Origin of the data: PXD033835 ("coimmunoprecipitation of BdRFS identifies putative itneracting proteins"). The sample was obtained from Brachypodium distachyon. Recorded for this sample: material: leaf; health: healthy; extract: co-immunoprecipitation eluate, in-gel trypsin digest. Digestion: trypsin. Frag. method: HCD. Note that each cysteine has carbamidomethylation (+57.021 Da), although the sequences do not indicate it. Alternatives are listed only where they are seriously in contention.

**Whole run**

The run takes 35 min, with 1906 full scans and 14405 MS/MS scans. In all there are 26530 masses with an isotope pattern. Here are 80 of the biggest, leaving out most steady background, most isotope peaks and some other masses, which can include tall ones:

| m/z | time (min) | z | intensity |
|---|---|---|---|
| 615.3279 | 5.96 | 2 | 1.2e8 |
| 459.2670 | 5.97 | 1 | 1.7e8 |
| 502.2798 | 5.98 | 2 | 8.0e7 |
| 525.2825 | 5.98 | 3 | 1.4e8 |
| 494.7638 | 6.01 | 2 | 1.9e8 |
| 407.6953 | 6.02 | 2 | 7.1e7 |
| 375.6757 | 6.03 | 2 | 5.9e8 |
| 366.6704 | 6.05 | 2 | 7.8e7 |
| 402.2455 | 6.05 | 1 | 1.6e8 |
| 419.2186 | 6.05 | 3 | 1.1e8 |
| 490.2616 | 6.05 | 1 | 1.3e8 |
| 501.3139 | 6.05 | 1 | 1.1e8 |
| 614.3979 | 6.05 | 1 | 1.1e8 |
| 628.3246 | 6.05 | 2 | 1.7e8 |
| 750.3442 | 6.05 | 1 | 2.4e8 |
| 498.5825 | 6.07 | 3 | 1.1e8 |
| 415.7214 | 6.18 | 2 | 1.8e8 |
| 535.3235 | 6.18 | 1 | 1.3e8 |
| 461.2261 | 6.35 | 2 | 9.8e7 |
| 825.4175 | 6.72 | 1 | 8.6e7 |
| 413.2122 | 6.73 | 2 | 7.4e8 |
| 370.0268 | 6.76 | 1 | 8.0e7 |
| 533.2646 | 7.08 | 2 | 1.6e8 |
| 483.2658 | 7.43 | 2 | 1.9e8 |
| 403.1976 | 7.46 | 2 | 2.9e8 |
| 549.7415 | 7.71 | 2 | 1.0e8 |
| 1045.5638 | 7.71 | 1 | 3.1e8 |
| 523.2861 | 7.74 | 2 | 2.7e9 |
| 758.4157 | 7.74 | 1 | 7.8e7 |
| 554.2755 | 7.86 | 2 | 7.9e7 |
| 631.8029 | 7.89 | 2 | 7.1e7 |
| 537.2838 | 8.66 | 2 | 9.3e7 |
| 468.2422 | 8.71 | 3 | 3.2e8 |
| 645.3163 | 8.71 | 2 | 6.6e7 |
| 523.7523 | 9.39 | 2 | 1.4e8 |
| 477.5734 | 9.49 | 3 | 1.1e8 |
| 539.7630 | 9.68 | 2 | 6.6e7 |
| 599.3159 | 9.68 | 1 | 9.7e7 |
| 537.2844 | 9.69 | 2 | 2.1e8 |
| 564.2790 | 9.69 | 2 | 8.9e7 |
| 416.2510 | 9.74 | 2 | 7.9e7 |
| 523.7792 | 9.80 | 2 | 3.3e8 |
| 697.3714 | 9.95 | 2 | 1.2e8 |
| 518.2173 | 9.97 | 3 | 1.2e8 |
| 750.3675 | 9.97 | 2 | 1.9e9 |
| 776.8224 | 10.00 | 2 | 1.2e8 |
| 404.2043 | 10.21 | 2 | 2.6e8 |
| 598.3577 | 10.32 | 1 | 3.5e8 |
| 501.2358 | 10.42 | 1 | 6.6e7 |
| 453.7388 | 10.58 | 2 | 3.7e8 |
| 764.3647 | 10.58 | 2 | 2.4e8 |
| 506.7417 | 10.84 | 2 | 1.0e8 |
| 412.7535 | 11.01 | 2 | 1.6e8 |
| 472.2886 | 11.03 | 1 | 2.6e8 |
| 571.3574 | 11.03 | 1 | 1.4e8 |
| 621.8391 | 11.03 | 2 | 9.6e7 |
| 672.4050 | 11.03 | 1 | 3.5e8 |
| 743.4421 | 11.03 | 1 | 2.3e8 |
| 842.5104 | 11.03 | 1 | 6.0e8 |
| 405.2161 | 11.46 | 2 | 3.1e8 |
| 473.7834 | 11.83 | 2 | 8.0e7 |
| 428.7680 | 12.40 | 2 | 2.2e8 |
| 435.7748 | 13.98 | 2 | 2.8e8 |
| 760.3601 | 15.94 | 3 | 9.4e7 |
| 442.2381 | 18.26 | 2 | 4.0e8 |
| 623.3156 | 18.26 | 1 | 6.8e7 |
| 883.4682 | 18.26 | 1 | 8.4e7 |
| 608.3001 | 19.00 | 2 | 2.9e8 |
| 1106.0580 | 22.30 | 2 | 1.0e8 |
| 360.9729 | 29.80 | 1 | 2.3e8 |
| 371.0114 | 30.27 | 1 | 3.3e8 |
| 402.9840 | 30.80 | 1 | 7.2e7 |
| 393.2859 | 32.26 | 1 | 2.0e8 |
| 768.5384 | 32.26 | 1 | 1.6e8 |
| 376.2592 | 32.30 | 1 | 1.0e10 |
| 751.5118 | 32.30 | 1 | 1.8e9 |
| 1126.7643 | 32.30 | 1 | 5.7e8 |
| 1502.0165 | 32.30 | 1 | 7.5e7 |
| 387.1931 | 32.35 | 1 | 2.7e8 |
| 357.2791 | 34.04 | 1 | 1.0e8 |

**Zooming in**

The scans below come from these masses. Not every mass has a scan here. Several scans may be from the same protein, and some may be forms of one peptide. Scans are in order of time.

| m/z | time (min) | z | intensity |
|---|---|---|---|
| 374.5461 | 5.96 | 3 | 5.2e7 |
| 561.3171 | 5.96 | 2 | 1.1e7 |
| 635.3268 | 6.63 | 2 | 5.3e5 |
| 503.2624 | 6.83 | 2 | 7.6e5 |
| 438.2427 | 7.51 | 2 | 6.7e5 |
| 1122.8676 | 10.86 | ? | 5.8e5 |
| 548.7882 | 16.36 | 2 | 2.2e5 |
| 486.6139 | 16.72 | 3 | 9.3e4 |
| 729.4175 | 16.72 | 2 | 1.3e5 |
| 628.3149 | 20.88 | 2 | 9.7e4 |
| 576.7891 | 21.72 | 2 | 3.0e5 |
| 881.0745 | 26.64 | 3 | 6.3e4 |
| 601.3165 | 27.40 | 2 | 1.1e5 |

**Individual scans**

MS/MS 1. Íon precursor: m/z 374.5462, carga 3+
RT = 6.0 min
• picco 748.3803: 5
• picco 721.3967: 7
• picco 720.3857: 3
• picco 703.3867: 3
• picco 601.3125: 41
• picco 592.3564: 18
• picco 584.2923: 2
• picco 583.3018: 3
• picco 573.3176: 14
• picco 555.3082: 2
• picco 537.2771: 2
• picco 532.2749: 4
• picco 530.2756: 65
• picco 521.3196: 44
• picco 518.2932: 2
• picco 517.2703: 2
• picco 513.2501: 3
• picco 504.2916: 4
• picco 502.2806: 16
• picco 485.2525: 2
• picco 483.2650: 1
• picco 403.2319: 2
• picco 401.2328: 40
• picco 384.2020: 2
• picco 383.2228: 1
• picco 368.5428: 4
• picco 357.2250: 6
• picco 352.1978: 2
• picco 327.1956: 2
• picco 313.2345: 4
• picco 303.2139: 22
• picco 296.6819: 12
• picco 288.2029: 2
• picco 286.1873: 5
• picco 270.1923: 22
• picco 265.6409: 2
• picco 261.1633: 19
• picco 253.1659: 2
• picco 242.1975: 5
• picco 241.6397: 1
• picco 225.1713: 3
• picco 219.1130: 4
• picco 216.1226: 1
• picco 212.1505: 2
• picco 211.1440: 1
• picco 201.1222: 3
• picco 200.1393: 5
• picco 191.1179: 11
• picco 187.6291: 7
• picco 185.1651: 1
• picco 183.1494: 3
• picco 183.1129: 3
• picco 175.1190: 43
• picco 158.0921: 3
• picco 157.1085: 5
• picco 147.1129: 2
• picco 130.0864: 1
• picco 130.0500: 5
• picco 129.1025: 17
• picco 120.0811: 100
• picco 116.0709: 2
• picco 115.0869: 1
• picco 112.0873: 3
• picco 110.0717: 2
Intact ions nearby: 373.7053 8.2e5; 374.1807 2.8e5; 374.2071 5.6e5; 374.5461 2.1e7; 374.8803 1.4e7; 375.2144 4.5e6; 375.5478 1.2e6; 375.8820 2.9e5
Rank 1: QMLLDFARK
Confidence: very likely, 90%
Protein: mRNA decay factor PAT1 domain-containing protein (LOC100841327, I1HHS3)
What each peak is: 112.09: R-NH3 immonium, 120.08: F immonium, 129.10: y1-H2O, 130.09: y1-NH3, 147.11: y1, 187.63: y3²⁺, 191.12: internal-FA-CO, 219.11: internal-FA, 261.16: y4²⁺, 286.19: y2-NH3, 303.21: y2, 357.23: y3-NH3, 368.54: prec-H2O³⁺, 504.29: y4-NH3, 521.32: y4

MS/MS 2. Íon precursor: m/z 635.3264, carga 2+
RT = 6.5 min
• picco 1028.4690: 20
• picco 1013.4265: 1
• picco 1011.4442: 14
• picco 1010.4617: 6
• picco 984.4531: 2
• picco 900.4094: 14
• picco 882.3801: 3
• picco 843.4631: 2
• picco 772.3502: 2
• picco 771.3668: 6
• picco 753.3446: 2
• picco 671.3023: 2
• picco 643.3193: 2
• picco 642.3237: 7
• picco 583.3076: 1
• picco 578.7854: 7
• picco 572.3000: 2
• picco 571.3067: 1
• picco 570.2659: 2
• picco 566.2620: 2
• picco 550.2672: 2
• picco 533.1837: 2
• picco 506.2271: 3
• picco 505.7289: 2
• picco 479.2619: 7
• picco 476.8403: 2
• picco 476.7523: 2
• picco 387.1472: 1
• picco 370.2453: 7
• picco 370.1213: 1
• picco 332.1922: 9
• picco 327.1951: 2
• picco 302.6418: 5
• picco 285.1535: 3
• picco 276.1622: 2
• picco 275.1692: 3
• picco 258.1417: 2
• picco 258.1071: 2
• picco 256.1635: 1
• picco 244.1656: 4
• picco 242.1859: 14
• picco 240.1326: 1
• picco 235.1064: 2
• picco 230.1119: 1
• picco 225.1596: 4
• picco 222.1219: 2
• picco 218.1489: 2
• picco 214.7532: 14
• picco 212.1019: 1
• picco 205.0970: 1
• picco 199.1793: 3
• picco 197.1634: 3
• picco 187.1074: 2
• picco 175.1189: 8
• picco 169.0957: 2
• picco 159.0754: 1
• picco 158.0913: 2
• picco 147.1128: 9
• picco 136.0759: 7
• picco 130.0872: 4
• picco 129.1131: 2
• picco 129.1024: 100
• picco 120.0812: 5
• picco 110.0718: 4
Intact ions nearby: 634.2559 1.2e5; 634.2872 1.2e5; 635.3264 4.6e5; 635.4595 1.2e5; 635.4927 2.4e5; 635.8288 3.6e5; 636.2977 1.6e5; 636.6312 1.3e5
Rank 1: LKQEEYFGGAK
Confidence: near certain, 99%
Protein: carotenoid 9,10-dioxygenase (BRADI_4g00330v3, A0A2K2CJP5)
What each peak is: 120.08: F immonium, 129.10: y1-H2O, 130.09: y1-NH3, 136.08: Y immonium, 147.11: y1, 205.10: internal-FG, 218.15: y2, 225.16: b2-NH3, 230.11: internal-QE-CO, 240.13: y5²⁺, 242.19: b2, 258.11: internal-QE, 258.14: y3-NH3, 275.17: y3, 332.19: y4, 370.25: b3, 479.26: y5, 505.73: y9-H2O²⁺, 506.23: y9-NH3²⁺, 570.27: y10-NH3²⁺, 578.79: y10²⁺, 642.32: y6, 771.37: y7, 900.41: y8, 1010.46: y9-H2O, 1011.44: y9-NH3, 1028.47: y9

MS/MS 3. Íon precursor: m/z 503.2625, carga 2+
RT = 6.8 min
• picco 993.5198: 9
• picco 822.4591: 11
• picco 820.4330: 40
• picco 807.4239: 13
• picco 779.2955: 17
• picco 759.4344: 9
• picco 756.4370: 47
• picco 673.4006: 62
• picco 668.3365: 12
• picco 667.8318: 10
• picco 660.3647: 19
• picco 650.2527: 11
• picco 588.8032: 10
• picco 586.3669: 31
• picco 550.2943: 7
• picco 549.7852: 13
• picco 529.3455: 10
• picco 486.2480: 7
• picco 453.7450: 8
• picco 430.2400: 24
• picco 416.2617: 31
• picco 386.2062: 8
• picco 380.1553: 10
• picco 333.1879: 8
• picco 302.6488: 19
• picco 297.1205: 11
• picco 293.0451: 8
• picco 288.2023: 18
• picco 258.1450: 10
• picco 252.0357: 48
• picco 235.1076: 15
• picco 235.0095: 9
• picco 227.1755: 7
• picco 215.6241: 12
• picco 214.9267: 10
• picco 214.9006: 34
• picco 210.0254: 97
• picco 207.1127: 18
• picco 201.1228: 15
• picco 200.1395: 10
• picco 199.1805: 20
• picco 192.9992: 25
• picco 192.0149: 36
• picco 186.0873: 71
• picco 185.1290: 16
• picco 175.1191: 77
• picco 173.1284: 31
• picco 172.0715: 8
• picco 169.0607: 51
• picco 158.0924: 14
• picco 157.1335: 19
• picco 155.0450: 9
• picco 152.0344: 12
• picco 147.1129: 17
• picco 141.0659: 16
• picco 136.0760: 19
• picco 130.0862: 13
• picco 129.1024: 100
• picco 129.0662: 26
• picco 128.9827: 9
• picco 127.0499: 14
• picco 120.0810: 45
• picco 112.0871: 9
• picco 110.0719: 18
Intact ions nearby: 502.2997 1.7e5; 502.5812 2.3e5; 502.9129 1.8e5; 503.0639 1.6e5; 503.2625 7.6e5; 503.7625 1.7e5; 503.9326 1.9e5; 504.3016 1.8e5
Rank 1: GQM[+15.9949]SGIQLR
Confidence: near certain, 99%
Protein: Thioredoxin reductase (LOC100829068, A0A0Q3NCX3)
What each peak is: 112.09: R-NH3 immonium, 158.09: a2, 169.06: b2-NH3, 175.12: y1, 186.09: b2, 258.15: internal-SGI, 288.20: y2, 386.21: internal-SGIQ, 416.26: y3, 529.35: y4, 586.37: y5, 673.40: y6, 756.44: y7-CH4SO, 820.43: y7

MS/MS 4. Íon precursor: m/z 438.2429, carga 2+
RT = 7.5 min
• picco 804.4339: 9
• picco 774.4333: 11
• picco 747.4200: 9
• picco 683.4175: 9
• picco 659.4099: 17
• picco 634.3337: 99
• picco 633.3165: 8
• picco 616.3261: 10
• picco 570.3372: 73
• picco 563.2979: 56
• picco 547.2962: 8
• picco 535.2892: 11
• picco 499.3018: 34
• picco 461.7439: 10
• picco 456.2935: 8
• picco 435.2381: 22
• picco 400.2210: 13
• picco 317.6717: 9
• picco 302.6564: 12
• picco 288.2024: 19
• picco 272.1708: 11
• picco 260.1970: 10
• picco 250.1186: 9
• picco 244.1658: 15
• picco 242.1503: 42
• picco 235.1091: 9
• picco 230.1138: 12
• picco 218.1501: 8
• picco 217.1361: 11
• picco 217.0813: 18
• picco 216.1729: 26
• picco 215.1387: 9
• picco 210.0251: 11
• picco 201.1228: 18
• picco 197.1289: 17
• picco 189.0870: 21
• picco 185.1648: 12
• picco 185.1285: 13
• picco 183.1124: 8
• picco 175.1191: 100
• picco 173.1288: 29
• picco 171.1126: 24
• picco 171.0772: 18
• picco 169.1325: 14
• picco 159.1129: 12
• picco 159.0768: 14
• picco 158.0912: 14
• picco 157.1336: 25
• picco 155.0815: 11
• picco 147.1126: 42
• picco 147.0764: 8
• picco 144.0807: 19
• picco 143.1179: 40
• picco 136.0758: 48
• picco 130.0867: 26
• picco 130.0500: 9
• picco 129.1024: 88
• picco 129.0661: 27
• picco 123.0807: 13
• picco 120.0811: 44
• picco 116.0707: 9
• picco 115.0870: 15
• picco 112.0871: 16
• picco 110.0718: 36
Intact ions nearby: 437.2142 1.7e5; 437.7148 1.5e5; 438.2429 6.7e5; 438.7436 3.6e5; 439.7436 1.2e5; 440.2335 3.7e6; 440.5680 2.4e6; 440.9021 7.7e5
Rank 1: AGLAQM[+15.9949]LR
Confidence: near certain, 99%
Protein: PdxS/SNZ N-terminal domain-containing protein (LOC100842713, I1H4K1)
What each peak is: 112.09: R-NH3 immonium, 129.07: b2, 158.09: y1-NH3, 175.12: y1, 242.15: b3, 288.20: y2, 317.67: y5²⁺, 435.24: y3, 499.30: y4-CH4SO, 563.30: y4, 570.34: y5-CH4SO, 634.33: y5, 683.42: y6-CH4SO, 747.42: y6, 804.43: y7

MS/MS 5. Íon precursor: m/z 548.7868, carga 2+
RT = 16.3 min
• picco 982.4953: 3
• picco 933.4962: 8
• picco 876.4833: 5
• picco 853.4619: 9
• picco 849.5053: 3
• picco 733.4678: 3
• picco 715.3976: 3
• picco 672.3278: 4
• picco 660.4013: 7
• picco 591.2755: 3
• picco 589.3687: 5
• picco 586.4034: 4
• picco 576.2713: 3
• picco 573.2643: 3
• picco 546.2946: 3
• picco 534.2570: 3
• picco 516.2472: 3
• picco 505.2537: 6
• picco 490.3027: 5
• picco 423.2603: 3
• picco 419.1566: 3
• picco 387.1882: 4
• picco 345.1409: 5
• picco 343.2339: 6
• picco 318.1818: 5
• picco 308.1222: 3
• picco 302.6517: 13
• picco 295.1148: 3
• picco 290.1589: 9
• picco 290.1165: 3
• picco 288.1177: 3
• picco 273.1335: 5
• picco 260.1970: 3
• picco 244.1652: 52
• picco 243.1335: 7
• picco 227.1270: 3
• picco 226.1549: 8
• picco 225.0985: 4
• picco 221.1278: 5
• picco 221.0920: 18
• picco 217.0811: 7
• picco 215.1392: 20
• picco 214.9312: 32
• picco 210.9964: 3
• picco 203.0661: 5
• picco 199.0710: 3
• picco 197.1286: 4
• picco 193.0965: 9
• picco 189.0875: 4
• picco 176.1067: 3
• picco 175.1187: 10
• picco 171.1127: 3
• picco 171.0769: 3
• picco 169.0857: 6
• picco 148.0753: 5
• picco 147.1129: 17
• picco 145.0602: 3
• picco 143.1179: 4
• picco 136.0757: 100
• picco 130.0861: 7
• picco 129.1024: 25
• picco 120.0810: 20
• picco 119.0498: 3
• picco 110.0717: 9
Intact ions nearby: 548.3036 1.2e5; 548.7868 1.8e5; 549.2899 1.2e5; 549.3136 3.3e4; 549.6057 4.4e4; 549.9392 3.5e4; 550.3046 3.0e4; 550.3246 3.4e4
Rank 1: YGSEAVFVPK
Confidence: near certain, 99%
Protein: carotenoid 9,10-dioxygenase (BRADI_4g00330v3, A0A2K2CJP5)
What each peak is: 120.08: F immonium, 129.10: y1-H2O, 130.09: y1-NH3, 136.08: Y immonium, 143.12: internal-AV-CO, 145.06: internal-GS, 147.11: y1, 171.11: internal-AV, 189.09: internal-SE-CO, 193.10: a2, 197.13: internal-VP, 199.07: internal-SE-H2O, 217.08: internal-SE, 221.09: b2, 226.15: y2-H2O, 244.17: y2, 288.12: internal-SEA, 290.12: b3-H2O, 308.12: b3, 318.18: internal-AVF, 343.23: y3, 345.14: internal-GSEA, 387.19: internal-SEAV, 419.16: b4-H2O, 490.30: y4, 589.37: y5, 660.40: y6, 876.48: y8, 933.50: y9

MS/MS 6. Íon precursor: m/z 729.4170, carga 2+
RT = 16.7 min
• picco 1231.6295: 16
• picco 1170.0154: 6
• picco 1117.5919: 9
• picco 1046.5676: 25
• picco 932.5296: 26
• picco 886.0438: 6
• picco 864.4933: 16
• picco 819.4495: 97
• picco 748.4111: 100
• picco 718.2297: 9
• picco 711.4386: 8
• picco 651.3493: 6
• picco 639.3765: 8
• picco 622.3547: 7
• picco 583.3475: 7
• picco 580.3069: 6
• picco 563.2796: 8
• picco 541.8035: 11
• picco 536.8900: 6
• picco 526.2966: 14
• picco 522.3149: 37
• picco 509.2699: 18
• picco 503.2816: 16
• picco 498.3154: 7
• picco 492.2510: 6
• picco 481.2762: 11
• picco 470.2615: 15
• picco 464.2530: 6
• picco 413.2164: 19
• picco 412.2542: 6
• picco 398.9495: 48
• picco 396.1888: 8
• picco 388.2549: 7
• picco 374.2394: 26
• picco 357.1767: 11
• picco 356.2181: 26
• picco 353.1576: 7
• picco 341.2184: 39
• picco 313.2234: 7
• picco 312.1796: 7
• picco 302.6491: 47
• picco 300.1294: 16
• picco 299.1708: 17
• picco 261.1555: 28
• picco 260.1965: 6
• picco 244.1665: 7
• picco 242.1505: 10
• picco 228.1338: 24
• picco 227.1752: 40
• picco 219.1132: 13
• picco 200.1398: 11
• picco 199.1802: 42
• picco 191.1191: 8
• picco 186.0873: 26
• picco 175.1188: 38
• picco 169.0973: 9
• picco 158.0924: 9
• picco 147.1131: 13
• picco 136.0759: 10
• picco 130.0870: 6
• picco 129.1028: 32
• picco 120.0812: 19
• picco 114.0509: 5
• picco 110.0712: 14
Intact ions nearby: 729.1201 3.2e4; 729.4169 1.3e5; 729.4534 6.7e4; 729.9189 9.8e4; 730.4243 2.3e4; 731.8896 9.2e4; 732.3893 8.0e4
Rank 1: ILNANIAPEPLHR
Confidence: near certain, 99%
Protein: SNU114 homolog (LOC100834476, I1GXF6)
What each peak is: 110.07: H immonium, 158.09: y1-NH3, 169.10: internal-AP, 175.12: y1, 186.09: internal-NA, 199.18: a2, 200.14: internal-LN-CO, 227.18: b2, 228.13: internal-LN, 299.17: internal-LNA, 300.13: internal-NAN, 312.18: y2, 313.22: a3, 341.22: b3, 412.25: b4, 413.22: internal-LNAN, 509.27: b5-NH3, 522.31: y4, 526.30: b5, 622.35: b6-NH3, 639.38: b6, 651.35: y5, 748.41: y6, 819.45: y7, 932.53: y8, 1046.57: y9

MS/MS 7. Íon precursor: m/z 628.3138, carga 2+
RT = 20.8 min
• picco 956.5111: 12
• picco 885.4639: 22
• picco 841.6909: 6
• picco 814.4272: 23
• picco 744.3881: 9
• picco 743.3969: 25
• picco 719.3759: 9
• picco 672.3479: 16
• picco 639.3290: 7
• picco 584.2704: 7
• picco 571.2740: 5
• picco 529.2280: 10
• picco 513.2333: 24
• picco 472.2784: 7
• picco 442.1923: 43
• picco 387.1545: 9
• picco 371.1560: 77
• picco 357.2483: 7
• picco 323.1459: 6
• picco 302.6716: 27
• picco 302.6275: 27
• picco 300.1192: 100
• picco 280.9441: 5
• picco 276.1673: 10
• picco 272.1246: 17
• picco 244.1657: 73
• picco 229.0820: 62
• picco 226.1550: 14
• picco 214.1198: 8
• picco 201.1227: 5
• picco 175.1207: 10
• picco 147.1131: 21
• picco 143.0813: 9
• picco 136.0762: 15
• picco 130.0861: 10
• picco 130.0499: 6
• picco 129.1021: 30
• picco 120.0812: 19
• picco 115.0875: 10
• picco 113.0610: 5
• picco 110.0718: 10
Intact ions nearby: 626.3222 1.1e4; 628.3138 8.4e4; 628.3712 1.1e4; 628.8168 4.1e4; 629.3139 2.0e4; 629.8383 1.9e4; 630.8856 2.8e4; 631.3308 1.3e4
Rank 1: [+42.0106]-GEAAAAAAEDIPK
Confidence: near certain, 99%
Protein: carotenoid 9,10-dioxygenase (BRADI_4g00330v3, A0A2K2CJP5)
What each peak is: 115.09: internal-AA-CO, 129.10: y1-H2O, 130.09: y1-NH3, 143.08: internal-AA, 147.11: y1, 214.12: internal-AAA, 226.16: y2-H2O, 229.08: b2, 244.17: y2, 272.12: a3, 300.12: b3, 357.25: y3, 371.16: b4, 387.15: internal-AAED, 442.19: b5, 472.28: y4, 513.23: b6, 584.27: b7, 672.35: y6, 743.40: y7, 814.43: y8, 885.46: y9, 956.51: y10

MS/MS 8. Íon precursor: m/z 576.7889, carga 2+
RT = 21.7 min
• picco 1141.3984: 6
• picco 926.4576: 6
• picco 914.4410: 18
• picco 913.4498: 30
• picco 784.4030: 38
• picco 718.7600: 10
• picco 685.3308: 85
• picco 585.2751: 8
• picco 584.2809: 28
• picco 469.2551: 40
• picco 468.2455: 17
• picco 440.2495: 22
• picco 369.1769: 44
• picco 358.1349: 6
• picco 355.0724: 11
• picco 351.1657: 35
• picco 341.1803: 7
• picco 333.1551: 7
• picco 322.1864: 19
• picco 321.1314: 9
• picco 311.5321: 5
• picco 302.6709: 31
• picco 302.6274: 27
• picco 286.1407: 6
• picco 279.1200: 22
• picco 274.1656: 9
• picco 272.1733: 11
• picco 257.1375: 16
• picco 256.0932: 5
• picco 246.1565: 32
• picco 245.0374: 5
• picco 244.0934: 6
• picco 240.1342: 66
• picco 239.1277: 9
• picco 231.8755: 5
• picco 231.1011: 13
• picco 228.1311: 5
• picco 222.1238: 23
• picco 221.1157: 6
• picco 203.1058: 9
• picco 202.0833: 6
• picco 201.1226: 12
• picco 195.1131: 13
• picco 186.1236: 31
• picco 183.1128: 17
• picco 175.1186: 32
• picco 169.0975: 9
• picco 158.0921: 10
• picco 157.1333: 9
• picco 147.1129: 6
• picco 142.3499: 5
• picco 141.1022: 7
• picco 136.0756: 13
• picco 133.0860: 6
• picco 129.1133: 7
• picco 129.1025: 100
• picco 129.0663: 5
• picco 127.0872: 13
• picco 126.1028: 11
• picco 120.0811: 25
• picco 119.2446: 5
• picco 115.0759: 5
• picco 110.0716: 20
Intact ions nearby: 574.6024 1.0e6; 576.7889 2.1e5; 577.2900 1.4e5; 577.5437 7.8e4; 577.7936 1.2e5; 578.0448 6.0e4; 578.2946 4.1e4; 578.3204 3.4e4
Rank 1: [-17.0265]-QKEVTDFFR
Confidence: near certain, 99%
Protein: SNU114 homolog (LOC100834476, I1GXF6)
What each peak is: 120.08: F immonium, 129.11: R immonium, 158.09: y1-NH3, 175.12: y1, 183.11: internal-VT-H2O, 201.12: internal-VT, 222.12: b2-H2O, 240.13: b2, 322.19: y2, 341.18: a3, 351.17: b3-H2O, 369.18: b3, 440.25: a4, 468.25: b4, 469.26: y3, 584.28: y4, 685.33: y5, 784.40: y6, 913.45: y7

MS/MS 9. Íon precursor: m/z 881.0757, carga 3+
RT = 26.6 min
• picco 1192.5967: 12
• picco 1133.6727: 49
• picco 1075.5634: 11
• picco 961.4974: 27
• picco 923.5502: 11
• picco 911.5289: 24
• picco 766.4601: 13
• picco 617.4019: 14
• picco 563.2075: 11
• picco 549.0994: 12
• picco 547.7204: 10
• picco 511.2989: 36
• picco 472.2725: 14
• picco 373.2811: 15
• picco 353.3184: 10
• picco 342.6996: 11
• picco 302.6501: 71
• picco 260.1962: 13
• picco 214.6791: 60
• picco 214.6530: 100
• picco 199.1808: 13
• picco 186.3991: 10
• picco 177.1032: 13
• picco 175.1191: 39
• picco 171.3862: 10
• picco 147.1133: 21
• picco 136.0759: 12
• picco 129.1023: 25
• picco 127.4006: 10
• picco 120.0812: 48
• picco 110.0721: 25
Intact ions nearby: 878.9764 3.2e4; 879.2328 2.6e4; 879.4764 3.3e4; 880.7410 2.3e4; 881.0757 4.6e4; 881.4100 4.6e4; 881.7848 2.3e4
Rank 1: no peptide assigned

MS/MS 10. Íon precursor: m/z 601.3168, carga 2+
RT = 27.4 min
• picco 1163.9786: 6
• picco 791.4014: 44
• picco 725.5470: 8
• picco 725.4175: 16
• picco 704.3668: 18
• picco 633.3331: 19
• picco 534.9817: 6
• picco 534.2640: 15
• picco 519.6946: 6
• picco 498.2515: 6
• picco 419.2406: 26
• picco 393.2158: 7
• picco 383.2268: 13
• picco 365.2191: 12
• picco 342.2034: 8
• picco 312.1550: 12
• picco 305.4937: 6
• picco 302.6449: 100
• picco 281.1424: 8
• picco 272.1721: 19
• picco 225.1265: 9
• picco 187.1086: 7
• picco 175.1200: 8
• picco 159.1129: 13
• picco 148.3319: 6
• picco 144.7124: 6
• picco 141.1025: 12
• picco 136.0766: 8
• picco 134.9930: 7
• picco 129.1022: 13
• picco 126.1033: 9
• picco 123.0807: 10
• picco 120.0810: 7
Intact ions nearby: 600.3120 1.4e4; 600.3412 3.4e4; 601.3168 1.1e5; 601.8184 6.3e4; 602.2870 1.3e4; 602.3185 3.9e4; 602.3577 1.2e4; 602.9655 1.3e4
Rank 1: [-17.0265]-QLSVSAVDFPR
Confidence: near certain, 99%
Protein: carotenoid 9,10-dioxygenase (BRADI_4g00330v3, A0A2K2CJP5)
What each peak is: 120.08: F immonium, 159.11: internal-SV-CO, 175.12: y1, 187.11: internal-SV, 225.13: b2, 272.17: y2, 312.16: b3, 393.22: b4-H2O, 419.24: y3, 498.25: b5, 534.26: y4, 633.33: y5, 704.37: y6, 791.40: y7

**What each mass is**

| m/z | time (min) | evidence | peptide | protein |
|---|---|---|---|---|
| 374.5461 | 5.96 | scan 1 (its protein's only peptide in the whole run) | QMLLDFARK | mRNA decay factor PAT1 domain-containing protein (I1HHS3) (rests on one peptide) |
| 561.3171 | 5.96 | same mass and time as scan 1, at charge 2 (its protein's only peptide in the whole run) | QMLLDFARK | mRNA decay factor PAT1 domain-containing protein (I1HHS3) (rests on one peptide) |
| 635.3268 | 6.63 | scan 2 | LKQEEYFGGAK | carotenoid 9,10-dioxygenase (A0A2K2CJP5) |
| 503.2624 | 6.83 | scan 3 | GQM[+15.9949]SGIQLR | Thioredoxin reductase (A0A0Q3NCX3) |
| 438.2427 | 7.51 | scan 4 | AGLAQM[+15.9949]LR | PdxS/SNZ N-terminal domain-containing protein (I1H4K1) |
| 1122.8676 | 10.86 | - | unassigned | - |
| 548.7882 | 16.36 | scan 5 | YGSEAVFVPK | carotenoid 9,10-dioxygenase (A0A2K2CJP5) |
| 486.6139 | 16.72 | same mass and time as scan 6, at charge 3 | ILNANIAPEPLHR | SNU114 homolog (I1GXF6) |
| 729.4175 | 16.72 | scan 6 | ILNANIAPEPLHR | SNU114 homolog (I1GXF6) |
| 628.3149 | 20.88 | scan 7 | [+42.0106]-GEAAAAAAEDIPK | carotenoid 9,10-dioxygenase (A0A2K2CJP5) |
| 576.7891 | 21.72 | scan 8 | [-17.0265]-QKEVTDFFR | SNU114 homolog (I1GXF6) |
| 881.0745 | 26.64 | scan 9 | unassigned | - |
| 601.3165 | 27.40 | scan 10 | [-17.0265]-QLSVSAVDFPR | carotenoid 9,10-dioxygenase (A0A2K2CJP5) |

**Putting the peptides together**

- Scans 2, 5, 7 and 10: 4 peptides of carotenoid 9,10-dioxygenase (BRADI_4g00330v3, A0A2K2CJP5). These scans cover residues 2-14, 148-158, 416-426 and 486-495 of its 564 residues.
- Scans 6 and 8: 2 peptides of SNU114 homolog (LOC100834476, I1GXF6). These scans cover residues 733-741 and 813-825 of its 995 residues.